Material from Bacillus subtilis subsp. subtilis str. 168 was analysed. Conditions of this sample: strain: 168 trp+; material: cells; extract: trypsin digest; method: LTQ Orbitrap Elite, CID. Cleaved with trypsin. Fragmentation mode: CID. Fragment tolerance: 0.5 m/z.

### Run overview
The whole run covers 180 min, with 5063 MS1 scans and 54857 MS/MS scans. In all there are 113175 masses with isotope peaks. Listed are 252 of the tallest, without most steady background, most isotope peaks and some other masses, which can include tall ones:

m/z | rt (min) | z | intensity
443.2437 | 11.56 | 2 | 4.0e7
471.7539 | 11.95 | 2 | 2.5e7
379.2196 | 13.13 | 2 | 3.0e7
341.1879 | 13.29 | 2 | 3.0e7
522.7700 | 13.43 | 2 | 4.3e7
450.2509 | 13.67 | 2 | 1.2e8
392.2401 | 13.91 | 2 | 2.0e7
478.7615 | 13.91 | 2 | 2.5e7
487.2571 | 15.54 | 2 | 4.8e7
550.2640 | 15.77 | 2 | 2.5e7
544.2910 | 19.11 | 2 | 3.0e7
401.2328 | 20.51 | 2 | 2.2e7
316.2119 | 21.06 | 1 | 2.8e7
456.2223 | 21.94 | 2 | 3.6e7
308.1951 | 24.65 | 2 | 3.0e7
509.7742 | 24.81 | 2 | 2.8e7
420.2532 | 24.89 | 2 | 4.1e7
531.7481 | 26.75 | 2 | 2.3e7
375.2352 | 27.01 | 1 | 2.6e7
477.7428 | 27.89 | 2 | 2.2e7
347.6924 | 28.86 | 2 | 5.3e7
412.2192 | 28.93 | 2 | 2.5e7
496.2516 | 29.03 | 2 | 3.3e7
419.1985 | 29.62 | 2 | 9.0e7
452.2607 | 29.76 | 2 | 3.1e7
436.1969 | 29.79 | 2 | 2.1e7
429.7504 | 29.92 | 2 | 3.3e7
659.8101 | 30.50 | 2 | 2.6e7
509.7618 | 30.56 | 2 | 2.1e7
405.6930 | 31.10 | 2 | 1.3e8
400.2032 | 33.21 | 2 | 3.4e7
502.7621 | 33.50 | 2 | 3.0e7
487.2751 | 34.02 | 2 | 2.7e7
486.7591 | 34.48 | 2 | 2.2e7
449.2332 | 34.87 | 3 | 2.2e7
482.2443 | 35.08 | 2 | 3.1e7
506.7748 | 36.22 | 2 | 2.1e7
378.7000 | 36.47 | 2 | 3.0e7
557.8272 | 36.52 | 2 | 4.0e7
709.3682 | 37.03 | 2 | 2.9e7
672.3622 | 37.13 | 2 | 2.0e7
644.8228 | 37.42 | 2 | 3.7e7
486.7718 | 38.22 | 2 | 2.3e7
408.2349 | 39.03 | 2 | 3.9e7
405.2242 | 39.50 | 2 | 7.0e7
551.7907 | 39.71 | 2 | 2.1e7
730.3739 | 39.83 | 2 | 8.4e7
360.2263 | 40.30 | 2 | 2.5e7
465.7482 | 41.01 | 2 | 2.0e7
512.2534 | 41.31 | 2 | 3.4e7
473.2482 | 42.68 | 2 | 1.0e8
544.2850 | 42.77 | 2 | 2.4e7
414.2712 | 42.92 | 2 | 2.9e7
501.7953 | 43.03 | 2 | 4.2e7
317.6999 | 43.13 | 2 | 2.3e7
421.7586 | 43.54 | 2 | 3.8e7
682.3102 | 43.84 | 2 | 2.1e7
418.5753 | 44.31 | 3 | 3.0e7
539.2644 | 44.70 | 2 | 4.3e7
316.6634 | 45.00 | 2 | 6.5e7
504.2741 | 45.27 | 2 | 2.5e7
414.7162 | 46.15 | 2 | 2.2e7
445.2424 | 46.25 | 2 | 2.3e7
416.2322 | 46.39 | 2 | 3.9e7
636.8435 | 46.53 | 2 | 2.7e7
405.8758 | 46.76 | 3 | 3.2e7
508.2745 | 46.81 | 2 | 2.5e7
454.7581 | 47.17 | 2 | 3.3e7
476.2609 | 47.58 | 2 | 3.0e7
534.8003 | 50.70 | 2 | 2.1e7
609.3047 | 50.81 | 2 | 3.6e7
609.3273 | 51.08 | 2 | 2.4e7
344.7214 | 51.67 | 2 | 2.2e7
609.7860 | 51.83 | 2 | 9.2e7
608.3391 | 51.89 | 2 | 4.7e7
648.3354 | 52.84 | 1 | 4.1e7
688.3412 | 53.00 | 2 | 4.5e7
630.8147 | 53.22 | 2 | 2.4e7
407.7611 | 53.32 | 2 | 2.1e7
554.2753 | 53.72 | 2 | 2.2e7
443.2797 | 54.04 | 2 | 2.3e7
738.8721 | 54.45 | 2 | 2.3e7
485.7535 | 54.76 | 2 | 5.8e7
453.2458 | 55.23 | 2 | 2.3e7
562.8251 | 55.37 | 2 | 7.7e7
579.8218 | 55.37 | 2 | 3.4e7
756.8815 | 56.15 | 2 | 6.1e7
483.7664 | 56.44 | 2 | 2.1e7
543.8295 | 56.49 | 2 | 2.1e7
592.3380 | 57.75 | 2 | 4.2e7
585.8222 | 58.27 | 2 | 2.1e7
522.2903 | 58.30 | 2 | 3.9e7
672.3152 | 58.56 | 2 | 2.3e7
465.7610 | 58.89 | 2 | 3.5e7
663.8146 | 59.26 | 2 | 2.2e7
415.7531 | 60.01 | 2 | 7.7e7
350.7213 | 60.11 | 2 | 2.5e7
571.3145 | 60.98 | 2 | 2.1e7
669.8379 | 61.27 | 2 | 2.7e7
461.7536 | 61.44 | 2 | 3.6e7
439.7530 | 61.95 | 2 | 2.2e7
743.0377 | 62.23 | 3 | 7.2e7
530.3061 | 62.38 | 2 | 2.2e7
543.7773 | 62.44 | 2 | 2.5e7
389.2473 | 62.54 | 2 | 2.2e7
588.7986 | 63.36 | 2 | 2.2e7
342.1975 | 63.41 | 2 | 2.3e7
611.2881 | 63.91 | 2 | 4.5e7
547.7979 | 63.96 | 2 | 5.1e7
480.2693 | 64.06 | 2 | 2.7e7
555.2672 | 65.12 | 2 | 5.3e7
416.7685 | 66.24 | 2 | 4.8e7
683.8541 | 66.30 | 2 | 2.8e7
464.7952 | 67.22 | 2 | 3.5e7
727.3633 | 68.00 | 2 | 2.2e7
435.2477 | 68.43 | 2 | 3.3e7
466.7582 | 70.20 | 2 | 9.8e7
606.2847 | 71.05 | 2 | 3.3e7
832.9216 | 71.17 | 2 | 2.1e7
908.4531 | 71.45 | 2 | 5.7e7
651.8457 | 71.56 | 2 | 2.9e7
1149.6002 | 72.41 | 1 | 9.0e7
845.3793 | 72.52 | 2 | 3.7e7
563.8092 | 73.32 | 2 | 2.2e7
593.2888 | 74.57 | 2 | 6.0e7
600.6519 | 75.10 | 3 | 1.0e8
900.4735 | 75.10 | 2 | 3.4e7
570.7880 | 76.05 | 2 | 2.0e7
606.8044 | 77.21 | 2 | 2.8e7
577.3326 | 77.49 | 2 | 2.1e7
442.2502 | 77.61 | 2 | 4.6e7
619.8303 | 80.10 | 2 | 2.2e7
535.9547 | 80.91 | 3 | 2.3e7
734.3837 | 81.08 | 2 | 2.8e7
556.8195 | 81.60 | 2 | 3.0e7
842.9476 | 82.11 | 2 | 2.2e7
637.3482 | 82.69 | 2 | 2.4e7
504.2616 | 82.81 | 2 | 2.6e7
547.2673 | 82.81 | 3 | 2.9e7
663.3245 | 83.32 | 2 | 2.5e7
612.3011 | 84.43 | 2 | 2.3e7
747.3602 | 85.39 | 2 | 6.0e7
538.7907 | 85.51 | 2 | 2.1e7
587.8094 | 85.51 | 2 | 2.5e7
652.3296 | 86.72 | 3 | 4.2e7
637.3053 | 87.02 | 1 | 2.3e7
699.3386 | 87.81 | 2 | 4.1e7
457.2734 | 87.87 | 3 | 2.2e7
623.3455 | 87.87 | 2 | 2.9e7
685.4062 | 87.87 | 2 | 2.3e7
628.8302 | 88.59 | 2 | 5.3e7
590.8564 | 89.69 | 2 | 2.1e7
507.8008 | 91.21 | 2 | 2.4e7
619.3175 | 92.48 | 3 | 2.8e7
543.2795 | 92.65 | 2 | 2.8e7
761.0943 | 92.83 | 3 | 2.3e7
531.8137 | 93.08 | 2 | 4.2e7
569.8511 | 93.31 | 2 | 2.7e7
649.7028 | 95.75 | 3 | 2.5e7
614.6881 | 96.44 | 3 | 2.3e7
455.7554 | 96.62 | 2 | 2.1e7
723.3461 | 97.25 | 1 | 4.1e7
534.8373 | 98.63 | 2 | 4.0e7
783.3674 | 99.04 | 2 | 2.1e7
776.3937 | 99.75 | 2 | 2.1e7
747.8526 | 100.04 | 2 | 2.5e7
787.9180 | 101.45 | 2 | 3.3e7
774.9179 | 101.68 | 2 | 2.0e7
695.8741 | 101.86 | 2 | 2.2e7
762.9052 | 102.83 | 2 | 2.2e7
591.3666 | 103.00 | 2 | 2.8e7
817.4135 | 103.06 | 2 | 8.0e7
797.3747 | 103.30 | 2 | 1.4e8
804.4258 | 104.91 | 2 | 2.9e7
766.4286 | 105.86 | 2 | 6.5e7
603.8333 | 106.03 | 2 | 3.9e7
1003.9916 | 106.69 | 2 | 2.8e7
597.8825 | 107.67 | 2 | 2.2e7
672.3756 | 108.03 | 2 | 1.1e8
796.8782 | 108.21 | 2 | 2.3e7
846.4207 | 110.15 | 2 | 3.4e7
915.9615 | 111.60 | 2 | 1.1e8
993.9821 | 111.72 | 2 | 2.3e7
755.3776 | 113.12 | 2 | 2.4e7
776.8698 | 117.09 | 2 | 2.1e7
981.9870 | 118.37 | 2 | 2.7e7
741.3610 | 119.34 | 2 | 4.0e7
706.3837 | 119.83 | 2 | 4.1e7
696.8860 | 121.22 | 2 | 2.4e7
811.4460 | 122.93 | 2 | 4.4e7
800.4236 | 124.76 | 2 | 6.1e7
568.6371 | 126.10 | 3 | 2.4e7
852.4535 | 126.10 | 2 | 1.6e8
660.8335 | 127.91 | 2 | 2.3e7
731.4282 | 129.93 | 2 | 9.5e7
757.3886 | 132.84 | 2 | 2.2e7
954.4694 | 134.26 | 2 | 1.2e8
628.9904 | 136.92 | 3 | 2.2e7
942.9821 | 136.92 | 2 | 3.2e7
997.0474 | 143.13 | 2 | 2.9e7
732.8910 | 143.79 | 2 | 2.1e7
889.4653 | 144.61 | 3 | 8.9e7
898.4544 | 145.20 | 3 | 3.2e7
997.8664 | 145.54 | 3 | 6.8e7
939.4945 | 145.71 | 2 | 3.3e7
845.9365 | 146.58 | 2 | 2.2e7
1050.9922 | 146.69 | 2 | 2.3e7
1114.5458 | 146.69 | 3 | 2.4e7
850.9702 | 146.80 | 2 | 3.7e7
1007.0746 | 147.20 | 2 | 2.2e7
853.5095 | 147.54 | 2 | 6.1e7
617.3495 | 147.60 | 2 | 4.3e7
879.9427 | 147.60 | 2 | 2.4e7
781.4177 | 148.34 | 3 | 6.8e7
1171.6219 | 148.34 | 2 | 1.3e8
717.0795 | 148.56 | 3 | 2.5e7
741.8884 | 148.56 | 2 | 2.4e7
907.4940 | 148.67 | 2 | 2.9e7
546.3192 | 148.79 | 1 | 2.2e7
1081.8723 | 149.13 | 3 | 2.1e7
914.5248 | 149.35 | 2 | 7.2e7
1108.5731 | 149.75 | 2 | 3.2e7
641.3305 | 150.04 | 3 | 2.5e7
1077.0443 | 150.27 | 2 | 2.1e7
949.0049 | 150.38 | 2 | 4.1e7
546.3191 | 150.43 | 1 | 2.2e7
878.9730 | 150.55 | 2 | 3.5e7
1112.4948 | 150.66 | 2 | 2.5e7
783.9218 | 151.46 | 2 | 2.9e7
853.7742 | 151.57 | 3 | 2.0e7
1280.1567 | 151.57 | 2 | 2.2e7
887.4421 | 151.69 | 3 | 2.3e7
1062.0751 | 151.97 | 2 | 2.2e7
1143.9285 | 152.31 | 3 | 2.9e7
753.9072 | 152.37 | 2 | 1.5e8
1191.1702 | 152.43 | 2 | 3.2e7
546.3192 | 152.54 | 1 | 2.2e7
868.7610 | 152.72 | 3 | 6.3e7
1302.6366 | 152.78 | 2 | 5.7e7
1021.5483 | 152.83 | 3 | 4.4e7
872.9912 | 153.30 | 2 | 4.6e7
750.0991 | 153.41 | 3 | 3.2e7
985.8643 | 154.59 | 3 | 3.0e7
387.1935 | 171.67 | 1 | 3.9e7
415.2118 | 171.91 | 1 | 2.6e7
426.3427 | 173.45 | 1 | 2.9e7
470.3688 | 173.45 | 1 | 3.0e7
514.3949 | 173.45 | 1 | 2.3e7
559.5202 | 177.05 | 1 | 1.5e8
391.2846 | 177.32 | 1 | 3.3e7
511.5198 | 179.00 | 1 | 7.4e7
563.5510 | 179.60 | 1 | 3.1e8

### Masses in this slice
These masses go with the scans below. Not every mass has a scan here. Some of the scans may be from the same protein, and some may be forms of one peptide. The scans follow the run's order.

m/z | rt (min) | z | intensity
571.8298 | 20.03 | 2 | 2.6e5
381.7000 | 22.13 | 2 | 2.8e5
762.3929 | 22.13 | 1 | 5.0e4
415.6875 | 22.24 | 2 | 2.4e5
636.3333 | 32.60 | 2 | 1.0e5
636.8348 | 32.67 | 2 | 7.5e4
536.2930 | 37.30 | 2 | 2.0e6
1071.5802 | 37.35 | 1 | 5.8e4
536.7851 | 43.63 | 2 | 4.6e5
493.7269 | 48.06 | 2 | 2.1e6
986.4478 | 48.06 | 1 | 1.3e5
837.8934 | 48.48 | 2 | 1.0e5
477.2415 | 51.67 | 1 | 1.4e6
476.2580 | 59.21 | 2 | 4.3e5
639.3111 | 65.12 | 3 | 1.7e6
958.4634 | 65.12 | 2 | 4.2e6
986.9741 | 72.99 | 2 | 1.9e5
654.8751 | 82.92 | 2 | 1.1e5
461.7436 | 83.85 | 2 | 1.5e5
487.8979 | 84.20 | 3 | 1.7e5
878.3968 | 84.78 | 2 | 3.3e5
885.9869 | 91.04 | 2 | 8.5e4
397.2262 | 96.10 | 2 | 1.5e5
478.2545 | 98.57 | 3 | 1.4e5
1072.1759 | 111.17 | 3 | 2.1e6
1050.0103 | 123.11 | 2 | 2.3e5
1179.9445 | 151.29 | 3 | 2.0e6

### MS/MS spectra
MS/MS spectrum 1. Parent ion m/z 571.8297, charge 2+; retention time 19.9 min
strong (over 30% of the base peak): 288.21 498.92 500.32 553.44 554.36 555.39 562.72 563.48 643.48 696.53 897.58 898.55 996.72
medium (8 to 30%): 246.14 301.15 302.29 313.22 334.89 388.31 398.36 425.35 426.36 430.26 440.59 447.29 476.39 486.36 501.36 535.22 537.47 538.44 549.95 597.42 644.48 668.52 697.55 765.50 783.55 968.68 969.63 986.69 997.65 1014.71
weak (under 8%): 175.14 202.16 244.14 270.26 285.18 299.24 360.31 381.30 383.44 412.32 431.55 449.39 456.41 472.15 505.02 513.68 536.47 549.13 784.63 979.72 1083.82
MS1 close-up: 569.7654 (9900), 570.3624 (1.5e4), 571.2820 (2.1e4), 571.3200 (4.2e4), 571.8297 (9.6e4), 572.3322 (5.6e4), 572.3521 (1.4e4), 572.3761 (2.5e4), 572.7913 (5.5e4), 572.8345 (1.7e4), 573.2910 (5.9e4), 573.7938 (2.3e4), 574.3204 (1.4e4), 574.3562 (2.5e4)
Call: RLTEPVSNVK 0.99
Labelled peaks:
897.58: b8
996.72: b9
696.53: b6
562.72: prec-H2O²⁺
500.32: b4
643.48: y6
898.55: b8 13C
498.92: b9²⁺
783.55: b7
997.65: b9 13C
968.68: y9-H2O or a9
447.29: y4
697.55: b6 13C
668.52: a6
765.50: b7-H2O
597.42: b5
501.36: b4 13C
246.14: y2
986.69: y9
430.26: y4-NH3
644.48: y6 13C
360.31: y3
299.24: b5²⁺
979.72: b9-NH3
270.26: b2
784.63: b7 13C
449.39: b8²⁺

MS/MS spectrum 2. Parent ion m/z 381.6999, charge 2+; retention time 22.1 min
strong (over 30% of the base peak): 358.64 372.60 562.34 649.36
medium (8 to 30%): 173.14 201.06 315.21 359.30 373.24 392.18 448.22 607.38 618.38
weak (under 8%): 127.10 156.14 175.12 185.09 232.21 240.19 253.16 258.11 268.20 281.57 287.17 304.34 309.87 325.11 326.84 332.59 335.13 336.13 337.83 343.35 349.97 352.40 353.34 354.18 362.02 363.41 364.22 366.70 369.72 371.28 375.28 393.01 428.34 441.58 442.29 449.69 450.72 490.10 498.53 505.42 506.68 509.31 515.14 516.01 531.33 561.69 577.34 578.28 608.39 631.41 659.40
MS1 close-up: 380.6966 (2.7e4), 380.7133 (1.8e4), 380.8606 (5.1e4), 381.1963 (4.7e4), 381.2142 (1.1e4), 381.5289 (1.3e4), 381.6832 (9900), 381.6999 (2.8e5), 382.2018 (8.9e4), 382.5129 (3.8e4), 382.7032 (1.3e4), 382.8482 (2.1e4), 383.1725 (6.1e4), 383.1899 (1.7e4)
Call: ISGLC(cam)GR 0.99
Labelled peaks:
372.60: prec-H2O²⁺
562.34: y5
649.36: y6
201.06: b2
392.18: y3
173.14: a2
371.28: b4
240.19: b3-H2O
631.41: y6-H2O
353.34: b4-H2O
232.21: y2
175.12: y1
531.33: b5
393.01: y3 13C

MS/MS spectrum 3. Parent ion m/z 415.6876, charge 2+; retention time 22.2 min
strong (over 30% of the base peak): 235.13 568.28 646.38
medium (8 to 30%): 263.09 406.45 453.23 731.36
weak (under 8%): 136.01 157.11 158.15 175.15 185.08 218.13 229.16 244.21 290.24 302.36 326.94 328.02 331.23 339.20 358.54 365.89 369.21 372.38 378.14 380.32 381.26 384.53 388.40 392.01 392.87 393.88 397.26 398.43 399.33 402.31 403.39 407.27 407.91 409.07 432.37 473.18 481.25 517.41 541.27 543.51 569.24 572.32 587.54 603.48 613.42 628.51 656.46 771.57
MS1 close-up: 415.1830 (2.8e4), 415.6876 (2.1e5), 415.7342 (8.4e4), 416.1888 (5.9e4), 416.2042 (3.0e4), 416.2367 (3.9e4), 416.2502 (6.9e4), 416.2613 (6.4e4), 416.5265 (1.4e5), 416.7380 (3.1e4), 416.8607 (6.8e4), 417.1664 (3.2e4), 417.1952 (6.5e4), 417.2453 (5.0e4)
Call: not identified

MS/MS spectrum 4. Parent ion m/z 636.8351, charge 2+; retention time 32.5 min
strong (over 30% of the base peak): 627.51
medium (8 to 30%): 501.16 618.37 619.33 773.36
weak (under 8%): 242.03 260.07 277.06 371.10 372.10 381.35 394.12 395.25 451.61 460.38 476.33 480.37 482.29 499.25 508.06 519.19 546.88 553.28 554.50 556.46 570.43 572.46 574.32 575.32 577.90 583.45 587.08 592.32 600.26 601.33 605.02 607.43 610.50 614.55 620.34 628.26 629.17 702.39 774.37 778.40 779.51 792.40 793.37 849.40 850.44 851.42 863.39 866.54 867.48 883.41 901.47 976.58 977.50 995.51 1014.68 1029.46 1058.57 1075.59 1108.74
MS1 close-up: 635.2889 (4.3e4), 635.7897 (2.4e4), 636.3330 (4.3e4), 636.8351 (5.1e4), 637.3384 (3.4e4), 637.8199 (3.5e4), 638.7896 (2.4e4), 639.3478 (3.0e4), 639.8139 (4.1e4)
Call: QELQAQNAELK via the M+1 peak 0.99
Labelled peaks:
627.51: prec-H2O²⁺
773.36: y7
372.10: y3-NH3
574.32: y5
774.37: y7 13C
702.39: y6
553.28: b5-NH3
1014.68: y9
482.29: b4-NH3
508.06: y9²⁺
570.43: b5
901.47: y8
575.32: y5 13C

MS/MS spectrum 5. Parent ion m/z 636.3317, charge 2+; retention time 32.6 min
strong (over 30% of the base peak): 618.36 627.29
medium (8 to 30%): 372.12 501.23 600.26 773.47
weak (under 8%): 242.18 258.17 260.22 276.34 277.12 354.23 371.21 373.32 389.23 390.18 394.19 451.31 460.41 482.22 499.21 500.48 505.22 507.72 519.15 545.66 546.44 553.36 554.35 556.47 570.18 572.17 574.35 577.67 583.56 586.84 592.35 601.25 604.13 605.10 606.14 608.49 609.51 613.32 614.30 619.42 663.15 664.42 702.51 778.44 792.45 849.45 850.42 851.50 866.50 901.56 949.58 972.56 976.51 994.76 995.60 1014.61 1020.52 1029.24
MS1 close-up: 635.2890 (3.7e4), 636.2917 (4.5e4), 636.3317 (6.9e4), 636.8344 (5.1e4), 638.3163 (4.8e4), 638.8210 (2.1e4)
Call: QELQAQNAELK 0.99
Labelled peaks:
627.29: prec-H2O²⁺
372.12: y3-NH3
773.47: y7
574.35: y5
702.51: y6
553.36: b5-NH3
1014.61: y9
482.22: b4-NH3
371.21: b3
901.56: y8
554.35: b5-NH3 13C

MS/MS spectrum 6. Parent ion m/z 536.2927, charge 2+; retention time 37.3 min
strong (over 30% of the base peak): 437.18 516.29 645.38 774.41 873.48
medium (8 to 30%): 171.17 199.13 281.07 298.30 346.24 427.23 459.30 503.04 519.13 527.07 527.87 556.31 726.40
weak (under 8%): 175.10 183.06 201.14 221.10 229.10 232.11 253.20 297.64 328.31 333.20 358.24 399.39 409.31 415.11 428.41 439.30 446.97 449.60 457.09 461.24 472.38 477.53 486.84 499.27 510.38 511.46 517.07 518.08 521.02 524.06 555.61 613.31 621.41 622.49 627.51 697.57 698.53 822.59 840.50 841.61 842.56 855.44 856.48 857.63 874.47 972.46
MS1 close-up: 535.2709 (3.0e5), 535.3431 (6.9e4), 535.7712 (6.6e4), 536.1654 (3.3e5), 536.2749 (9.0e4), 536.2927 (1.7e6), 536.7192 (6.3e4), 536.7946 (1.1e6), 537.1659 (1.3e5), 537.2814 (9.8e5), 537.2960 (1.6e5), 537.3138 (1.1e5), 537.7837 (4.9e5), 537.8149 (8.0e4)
Call: VVVEEGINGR 0.99
Labelled peaks:
873.48: y8
774.41: y7
516.29: y5
437.18: y8²⁺
645.38: y6
527.07: prec-H2O²⁺
199.13: b2
346.24: y3
726.40: b7
556.31: b5
171.17: a2
459.30: y4
427.23: b4
298.30: b3
613.31: b6
232.11: y2
840.50: b8
874.47: y8 13C
328.31: y3-H2O
399.39: a4
841.61: b8 13C
486.84: y9²⁺
428.41: b4 13C

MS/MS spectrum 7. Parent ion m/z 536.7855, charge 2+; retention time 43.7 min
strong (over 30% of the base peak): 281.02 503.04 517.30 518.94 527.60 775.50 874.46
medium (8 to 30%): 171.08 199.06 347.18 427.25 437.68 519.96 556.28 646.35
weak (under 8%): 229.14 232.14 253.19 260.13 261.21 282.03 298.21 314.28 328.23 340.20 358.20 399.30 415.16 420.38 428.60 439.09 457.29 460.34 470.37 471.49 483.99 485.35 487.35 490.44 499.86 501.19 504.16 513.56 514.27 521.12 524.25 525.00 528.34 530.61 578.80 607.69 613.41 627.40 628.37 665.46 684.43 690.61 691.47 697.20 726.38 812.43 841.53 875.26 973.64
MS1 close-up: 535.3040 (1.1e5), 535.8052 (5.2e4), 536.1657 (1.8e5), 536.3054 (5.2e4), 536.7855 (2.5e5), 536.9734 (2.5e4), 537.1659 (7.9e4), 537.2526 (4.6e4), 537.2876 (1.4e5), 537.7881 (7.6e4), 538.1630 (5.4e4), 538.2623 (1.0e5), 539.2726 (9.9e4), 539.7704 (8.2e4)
Against scan 6, the neutral mass is about 0.99 Da heavier. Shared peaks include that scan's b2, b3, b4, b5, b6, b7, y2 and y8²⁺.
Call: VVVEEGIN(deam)GR 0.99
Labelled peaks:
874.46: y8
527.60: prec-H2O²⁺
517.30: y5
775.50: y7
437.68: y8²⁺
646.35: y6
199.06: b2
556.28: b5
347.18: y3
427.25: b4
171.08: a2
726.38: b7
298.21: b3
841.53: b8
460.34: y4
232.14: y2
613.41: b6
628.37: y6-H2O
399.30: a4

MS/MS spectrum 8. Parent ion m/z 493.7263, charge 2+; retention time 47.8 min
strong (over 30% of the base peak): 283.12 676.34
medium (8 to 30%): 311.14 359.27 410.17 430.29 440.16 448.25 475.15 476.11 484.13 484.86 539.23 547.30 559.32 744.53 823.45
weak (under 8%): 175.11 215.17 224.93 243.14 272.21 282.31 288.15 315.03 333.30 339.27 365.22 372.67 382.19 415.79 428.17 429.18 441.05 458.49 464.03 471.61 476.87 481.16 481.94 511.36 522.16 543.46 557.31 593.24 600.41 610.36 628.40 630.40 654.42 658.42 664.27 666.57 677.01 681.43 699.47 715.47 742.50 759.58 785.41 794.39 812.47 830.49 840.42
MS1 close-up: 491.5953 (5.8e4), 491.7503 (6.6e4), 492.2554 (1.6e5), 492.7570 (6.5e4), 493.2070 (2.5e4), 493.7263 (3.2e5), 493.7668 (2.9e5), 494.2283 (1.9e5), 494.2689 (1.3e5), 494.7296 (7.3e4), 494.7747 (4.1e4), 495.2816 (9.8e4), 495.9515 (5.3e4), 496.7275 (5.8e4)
Call: YFEVN(deam)GEK 0.99
Labelled peaks:
676.34: y6
283.12: a2
311.14: b2
484.86: prec-H2O²⁺
547.30: y5
430.29: y4-H2O
448.25: y4
539.23: b4
823.45: y7
440.16: b3
658.42: y6-H2O
511.36: a4
333.30: y3
441.05: b3 13C

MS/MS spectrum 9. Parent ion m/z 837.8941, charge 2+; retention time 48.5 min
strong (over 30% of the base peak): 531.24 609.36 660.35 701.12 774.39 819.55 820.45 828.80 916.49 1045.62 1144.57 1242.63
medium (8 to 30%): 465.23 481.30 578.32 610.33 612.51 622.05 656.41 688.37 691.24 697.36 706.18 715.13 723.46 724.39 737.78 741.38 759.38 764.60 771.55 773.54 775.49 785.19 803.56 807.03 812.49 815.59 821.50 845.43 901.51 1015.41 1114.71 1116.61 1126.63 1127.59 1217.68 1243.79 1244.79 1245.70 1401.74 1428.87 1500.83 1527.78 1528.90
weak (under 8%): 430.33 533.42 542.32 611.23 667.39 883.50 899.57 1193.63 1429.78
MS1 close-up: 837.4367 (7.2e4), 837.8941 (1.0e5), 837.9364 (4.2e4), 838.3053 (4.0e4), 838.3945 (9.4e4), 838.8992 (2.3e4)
Call: SLQETAEAANEPMQR 0.99
Labelled peaks:
531.24: y4
1144.57: b11
774.39: y6
828.80: prec-H2O²⁺
609.36: y11²⁺
660.35: y5
1045.62: y9
916.49: y8
845.43: y7
1015.41: b10
901.51: b9
812.49: b8-H2O
741.38: b7-H2O
737.78: y13²⁺
1500.83: b14
759.38: b7
1126.63: b11-H2O
1217.68: y11
1116.61: y10
1127.59: b11-H2O 13C
775.49: y6 13C
430.33: a4
542.32: b5-NH3
883.50: b9-H2O
899.57: y8-NH3

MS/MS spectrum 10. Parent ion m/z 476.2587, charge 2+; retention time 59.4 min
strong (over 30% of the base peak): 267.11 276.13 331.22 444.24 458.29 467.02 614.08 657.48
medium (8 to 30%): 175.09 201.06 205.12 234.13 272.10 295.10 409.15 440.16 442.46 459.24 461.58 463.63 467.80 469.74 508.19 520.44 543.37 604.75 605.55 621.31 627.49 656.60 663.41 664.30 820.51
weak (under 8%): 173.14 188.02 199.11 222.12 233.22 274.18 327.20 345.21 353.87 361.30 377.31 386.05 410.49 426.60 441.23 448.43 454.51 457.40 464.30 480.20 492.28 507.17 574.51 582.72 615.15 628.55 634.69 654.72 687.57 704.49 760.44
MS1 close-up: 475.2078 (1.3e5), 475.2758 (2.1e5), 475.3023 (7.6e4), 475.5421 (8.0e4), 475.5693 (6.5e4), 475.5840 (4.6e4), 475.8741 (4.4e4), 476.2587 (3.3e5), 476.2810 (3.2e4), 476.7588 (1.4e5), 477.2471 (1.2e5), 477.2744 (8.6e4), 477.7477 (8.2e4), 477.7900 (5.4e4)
Call: MYNVIGVR 0.99
Labelled peaks:
657.48: y6
444.24: y4
331.22: y3
267.11: a2
467.02: prec-H2O²⁺
508.19: b4
272.10: y5²⁺
409.15: b3
621.31: b5
543.37: y5
820.51: y7
295.10: b2
175.09: y1
480.20: a4
274.18: y2
760.44: b7-NH3

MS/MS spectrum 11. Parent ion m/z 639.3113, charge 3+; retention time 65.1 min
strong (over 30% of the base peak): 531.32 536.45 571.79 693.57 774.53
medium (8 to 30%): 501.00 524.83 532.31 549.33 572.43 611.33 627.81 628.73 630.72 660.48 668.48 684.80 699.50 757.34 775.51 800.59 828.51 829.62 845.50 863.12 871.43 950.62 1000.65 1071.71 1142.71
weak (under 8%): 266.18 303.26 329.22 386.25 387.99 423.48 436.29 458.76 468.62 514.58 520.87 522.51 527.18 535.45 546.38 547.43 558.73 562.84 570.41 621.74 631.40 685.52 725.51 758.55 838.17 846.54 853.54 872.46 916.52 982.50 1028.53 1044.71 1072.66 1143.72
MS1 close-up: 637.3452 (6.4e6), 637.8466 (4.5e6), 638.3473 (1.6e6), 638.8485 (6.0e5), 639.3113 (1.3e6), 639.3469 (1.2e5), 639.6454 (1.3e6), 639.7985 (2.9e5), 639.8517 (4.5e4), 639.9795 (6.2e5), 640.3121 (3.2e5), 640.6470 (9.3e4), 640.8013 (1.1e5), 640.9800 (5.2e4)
Relative to scan 9, this peptide measures about 241.14 Da heavier. Shared peaks include scan 9's y4, y5, y6, y7 and y8. Shifted by that mass: that scan's b7 to 1000.65 (b9 here), b9 to 1142.71 (b11 here).
Call: LQSLQETAEAANEPMQR 0.99
Labelled peaks:
531.32: y4
693.57: b13²⁺
536.45: b10²⁺
774.53: y6
571.79: b11²⁺
501.00: b9²⁺
660.48: y5
532.31: y4 13C
828.51: y7-NH3
1000.65: b9
845.50: y7
775.51: y6 13C
1071.71: b10
829.62: y7-NH3 13C
871.43: b8 or b16²⁺
699.50: b6
1142.71: b11
800.59: b7
458.76: y8²⁺
916.52: y8
423.48: y7²⁺
387.99: y6²⁺
838.17: y15²⁺
570.41: b5
846.54: y7 13C
329.22: b3
1028.53: y9-NH3
1072.66: b10 13C
303.26: y2
853.54: b8-H2O
436.29: b8²⁺
1143.72: b11 13C

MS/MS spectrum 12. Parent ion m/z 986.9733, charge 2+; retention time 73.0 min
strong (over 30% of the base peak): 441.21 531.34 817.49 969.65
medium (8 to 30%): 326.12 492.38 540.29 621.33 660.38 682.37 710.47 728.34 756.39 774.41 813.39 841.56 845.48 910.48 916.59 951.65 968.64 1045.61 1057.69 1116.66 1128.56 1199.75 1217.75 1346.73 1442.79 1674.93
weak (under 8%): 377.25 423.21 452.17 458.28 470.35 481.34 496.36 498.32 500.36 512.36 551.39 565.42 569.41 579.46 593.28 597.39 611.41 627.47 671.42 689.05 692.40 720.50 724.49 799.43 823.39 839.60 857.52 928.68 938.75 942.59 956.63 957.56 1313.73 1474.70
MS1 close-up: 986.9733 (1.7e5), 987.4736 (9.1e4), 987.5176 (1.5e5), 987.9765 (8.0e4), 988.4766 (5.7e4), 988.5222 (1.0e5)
Compared with scan 11, the neutral mass is about 57.02 Da heavier. Shared peaks include that scan's y4, y5, y6, y7 and y8. Shifted by that mass: scan 11's b5 to 627.47, b6 to 756.39, b7 to 857.52, b9 to 1057.69, b10 to 1128.56.
Call: (cam)-LQSLQETAEAANEPMQR 0.75
Labelled peaks:
531.34: y4
1442.79: b13
845.48: y7
774.41: y6
916.59: y8
1128.56: b10
1045.61: y9
1057.69: b9
660.38: y5
1199.75: b11
756.39: b6
910.48: b8-H2O
1346.73: y12
1116.66: y10
1674.93: y15
1217.75: y11
1474.70: y13
627.47: b5
857.52: b7
1313.73: b12
481.34: b4-H2O
839.60: b7-H2O
928.68: b8

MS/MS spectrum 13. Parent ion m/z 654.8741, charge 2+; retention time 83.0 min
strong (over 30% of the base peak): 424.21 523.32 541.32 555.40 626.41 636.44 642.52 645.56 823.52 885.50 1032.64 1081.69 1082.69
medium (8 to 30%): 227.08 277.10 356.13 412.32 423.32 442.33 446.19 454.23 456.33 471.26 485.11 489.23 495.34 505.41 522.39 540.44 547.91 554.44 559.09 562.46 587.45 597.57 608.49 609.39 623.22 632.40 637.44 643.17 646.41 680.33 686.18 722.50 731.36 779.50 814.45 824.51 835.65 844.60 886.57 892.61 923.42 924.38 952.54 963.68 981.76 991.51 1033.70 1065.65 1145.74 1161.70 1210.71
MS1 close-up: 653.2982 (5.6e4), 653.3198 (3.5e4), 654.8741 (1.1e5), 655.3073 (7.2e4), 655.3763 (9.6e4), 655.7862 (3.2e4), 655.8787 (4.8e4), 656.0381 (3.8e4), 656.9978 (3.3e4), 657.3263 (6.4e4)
Call: (+26)-HLFAQVGLAQAK 0.80
Labelled peaks:
645.56: prec-H2O²⁺
1032.64: y10
885.50: y9
424.21: b3
277.10: b2
587.45: y6
779.50: b7
1145.74: y11
1033.70: y10 13C
495.34: b4
623.22: b5
722.50: b6
963.68: b9
886.57: y9 13C
814.45: y8
892.61: b8

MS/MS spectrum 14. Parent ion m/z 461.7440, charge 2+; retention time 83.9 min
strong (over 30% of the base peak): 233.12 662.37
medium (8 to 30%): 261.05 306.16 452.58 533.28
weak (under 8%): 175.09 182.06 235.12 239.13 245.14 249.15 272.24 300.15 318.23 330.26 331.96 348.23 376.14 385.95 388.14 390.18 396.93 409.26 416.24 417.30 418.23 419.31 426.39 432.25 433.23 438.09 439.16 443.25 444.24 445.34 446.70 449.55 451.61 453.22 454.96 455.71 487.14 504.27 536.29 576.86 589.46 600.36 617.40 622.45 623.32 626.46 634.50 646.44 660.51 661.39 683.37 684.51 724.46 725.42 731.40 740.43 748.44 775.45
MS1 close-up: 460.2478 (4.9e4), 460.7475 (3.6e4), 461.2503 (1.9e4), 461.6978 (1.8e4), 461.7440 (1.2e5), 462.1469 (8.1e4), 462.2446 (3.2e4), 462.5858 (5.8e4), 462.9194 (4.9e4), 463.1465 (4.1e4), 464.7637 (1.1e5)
Call: FLENIMR 0.99
Labelled peaks:
662.37: y5
233.12: a2
261.05: b2
452.58: prec-H2O²⁺
533.28: y4
306.16: y2
390.18: b3
775.45: y6
175.09: y1
600.36: b5-NH3
617.40: b5
419.31: y3
748.44: b6
504.27: b4

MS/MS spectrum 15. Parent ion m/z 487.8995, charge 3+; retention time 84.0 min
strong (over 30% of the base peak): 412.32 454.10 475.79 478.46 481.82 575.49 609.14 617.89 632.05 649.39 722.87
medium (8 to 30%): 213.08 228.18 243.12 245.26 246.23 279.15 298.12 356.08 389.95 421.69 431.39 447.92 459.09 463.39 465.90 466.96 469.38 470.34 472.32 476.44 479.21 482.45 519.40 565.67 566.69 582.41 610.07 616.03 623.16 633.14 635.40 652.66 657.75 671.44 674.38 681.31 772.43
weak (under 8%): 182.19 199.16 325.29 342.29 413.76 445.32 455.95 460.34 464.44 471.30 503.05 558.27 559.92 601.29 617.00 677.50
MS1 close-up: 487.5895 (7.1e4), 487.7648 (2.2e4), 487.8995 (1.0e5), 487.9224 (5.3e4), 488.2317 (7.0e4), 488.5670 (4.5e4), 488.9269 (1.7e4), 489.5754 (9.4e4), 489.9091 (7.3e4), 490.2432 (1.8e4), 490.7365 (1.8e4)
Call: unknown

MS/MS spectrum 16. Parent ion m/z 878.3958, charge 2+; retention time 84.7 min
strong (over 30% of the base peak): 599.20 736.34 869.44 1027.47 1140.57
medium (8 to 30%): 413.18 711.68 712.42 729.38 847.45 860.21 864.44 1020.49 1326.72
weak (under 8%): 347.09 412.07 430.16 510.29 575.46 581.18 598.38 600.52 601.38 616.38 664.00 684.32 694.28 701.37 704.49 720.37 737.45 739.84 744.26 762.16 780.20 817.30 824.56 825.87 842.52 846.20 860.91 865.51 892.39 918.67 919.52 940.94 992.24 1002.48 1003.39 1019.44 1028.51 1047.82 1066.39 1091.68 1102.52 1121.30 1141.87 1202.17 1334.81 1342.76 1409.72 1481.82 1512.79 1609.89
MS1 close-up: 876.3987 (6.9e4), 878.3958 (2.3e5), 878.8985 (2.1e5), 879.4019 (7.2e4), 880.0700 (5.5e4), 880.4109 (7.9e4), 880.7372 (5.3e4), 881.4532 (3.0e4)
Call: QDGEWIYQPEYAEK 0.99
Labelled peaks:
1027.47: y8
736.34: y6
869.44: prec-H2O²⁺
1140.57: y9
599.20: b5-NH3
864.44: y7
1326.72: y10
712.42: b6-NH3
1020.49: b8
847.45: y7-NH3
729.38: b6
413.18: b4-NH3
1003.39: b8-NH3
1002.48: b8-H2O
737.45: y6 13C
1512.79: y12
1028.51: y8 13C
664.00: y10²⁺
892.39: b7
598.38: b5-H2O
1409.72: b11
865.51: y7 13C
616.38: b5
347.09: y3
430.16: b4
701.37: a6
510.29: y4

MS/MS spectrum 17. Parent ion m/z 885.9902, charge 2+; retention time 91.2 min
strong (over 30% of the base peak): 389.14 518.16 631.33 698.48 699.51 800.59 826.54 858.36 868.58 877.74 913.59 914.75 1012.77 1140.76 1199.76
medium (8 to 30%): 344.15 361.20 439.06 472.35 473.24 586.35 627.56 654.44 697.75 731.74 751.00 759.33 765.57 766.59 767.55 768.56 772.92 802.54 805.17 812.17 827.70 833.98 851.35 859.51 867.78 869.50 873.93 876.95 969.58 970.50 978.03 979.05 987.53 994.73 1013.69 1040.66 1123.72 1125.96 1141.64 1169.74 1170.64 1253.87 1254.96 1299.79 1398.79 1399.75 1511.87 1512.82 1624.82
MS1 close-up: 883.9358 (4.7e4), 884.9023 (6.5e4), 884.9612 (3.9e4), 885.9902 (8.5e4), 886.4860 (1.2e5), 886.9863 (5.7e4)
Call: QELQAQNAELKKEIK via the M+1 peak 0.50
Labelled peaks:
698.48: b6
389.14: y3
699.51: b6 13C
1512.82: y13
1624.82: y14-NH3
1399.75: y12
1253.87: b11 or y11-H2O

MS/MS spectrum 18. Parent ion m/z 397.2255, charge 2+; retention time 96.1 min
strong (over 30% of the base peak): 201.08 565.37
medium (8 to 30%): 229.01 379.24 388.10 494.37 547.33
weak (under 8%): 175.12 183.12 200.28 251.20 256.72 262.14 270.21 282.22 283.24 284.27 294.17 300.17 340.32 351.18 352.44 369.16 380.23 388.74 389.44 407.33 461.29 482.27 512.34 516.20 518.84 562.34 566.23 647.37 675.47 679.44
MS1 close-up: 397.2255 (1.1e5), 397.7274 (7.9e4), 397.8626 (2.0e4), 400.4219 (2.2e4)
Call: DLASIFK 0.85
Labelled peaks:
565.37: y5
201.08: a2
229.01: b2
388.10: prec-H2O²⁺
494.37: y4
547.33: y5-H2O
300.17: b3
369.16: b4-H2O
294.17: y2
282.22: b3-H2O
566.23: y5 13C

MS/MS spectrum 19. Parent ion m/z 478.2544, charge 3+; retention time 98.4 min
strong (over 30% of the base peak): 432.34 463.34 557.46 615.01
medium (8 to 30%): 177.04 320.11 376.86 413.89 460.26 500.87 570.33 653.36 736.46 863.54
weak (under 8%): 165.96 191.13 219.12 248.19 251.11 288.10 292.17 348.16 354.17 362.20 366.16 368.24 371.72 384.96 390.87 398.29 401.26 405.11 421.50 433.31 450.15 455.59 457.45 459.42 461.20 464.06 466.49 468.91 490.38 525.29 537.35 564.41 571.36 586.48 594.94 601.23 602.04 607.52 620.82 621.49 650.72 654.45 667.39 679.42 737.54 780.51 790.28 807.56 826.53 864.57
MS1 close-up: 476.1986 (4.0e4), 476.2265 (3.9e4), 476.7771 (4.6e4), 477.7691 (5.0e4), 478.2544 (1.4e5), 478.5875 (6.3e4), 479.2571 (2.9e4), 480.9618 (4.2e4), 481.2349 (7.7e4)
Call: (cam)-FDIHPIYITEK 0.85
Labelled peaks:
463.34: b7-H2O²⁺
615.01: y10²⁺
432.34: y7²⁺
557.46: y9²⁺
863.54: y7
570.33: b4
653.36: y5
177.04: a1
320.11: b2
500.87: y8²⁺
390.87: b6²⁺
864.57: y7 13C
654.45: y5 13C
490.38: y4
780.51: b6
571.36: b4 13C
667.39: b5
292.17: a2

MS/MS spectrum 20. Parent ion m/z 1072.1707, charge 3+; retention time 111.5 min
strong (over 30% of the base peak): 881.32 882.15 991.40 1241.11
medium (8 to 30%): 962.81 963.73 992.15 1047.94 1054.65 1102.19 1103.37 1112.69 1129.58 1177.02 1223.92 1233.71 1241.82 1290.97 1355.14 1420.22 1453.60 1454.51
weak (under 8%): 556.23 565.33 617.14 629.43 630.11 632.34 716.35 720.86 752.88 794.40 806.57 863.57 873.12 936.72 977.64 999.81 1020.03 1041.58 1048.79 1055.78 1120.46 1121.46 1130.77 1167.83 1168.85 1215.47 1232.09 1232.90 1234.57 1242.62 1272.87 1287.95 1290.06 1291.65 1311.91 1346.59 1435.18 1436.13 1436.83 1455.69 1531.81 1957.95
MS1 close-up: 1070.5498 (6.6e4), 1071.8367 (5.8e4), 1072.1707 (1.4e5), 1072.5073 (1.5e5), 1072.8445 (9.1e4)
Call: ESC(cam)EEVEQELGYPC(cam)FVKPAN(deam)LGSSVGISK 0.25 / ESC(cam)EEVEQ(deam)ELGYPC(cam)FVKPANLGSSVGISK 0.25
These differ only in where the modification sits.
Labelled peaks (top candidate):
881.32: y17²⁺
991.40: b8
1241.11: b21²⁺ or y23²⁺
1290.97: y24²⁺
962.81: y10
1453.60: b12
1112.69: y21²⁺ or y12-H2O
1047.94: y20²⁺
1454.51: b12 13C
1177.02: y22²⁺
963.73: y10 13C
1233.71: b10
1355.14: y25²⁺
1103.37: b9-NH3
1167.83: y22-H2O²⁺
1234.57: b10 13C
752.88: y15²⁺
630.11: y13²⁺
1120.46: b9
863.57: b7
1121.46: b9 13C

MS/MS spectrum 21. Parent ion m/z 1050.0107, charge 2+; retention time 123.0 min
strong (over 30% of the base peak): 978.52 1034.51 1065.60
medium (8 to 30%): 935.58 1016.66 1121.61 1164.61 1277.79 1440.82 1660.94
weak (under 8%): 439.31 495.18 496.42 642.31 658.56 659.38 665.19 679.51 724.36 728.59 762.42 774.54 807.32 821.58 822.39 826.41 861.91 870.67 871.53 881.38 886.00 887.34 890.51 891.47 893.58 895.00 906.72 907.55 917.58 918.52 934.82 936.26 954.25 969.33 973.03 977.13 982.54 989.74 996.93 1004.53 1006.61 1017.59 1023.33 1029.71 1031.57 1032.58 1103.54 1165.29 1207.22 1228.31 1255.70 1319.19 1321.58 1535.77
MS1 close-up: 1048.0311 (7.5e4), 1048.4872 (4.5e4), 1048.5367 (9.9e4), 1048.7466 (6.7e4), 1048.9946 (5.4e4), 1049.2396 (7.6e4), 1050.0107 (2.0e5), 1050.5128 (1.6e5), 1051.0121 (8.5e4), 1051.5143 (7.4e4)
Call: YFQGYYLVSPSETFLER 0.99
Labelled peaks:
1065.60: y9
978.52: y8
1034.51: b8
1164.61: y10
1440.82: y12
1277.79: y11
1016.66: b8-H2O
1121.61: b9
1660.94: y14
935.58: b7
1006.61: a8
822.39: b6
918.52: b7-NH3
1103.54: b9-H2O
917.58: b7-H2O
659.38: b5
895.00: y15²⁺
1535.77: b13
881.38: y7
439.31: b3
642.31: b5-NH3

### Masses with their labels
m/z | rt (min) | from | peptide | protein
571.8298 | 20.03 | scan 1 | RLTEPVSNVK | ddl
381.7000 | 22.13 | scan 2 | ISGLC(cam)GR | yaaT
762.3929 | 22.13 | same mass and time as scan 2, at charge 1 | ISGLC(cam)GR | yaaT
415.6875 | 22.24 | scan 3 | unlabelled | -
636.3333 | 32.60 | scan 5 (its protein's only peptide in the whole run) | QELQAQNAELK | yhcI (rests on one peptide)
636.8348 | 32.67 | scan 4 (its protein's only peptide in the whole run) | QELQAQNAELK via the M+1 peak | yhcI (rests on one peptide)
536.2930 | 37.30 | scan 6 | VVVEEGINGR | ddl
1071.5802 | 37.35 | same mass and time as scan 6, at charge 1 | VVVEEGINGR | ddl
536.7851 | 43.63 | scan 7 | VVVEEGIN(deam)GR | ddl
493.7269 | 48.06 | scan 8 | YFEVN(deam)GEK | ykuJ
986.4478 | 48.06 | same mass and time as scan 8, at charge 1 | YFEVN(deam)GEK | ykuJ
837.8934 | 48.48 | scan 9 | SLQETAEAANEPMQR | ykuJ
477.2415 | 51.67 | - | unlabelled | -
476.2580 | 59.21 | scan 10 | MYNVIGVR | yaaT
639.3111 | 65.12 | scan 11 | LQSLQETAEAANEPMQR | ykuJ
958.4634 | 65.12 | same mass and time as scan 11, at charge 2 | LQSLQETAEAANEPMQR | ykuJ
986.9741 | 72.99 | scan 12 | (cam)-LQSLQETAEAANEPMQR (uncertain) | ykuJ, if the peptide is right
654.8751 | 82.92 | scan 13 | (+26)-HLFAQVGLAQAK (uncertain) | ddl, if the peptide is right
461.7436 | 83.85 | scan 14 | FLENIMR | ykuI
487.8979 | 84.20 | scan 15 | unlabelled | -
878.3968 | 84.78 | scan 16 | QDGEWIYQPEYAEK | ykuI
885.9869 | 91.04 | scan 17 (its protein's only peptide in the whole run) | QELQAQNAELKKEIK via the M+1 peak (uncertain) | yhcI, if the peptide is right (rests on one peptide)
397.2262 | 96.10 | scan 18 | DLASIFK | yaaT
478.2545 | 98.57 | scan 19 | (cam)-FDIHPIYITEK | ddl
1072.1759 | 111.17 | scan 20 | ESC(cam)EEVEQELGYPC(cam)FVKPAN(deam)LGSSVGISK (only a guess) | ddl, if the peptide is right
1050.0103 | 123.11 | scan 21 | YFQGYYLVSPSETFLER | ykuI
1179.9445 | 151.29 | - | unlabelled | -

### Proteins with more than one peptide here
- Scans 1, 6, 7 and 19: 3 peptides of D-alanine--D-alanine ligase (ddl, P96612). These scans cover residues 28-38, 46-55 and 209-218 of its 354 residues. Scans 13 and 20 may belong here too.
- Scans 2, 10 and 18: 3 peptides of Stage 0 sporulation protein YaaT (yaaT, P37541). These scans cover residues 1-8, 132-138 and 194-200 of its 275 residues.
- Scans 8, 9 and 11: 3 peptides of Uncharacterized protein YkuJ (ykuJ, O34588). These scans cover residues 11-35 of its 79 residues. Scan 12 may belong here too.
- Scans 14, 16 and 21: 3 peptides of Uncharacterized EAL-domain containing protein YkuI (ykuI, O35014). These scans cover residues 227-243, 329-342 and 350-356 of its 407 residues.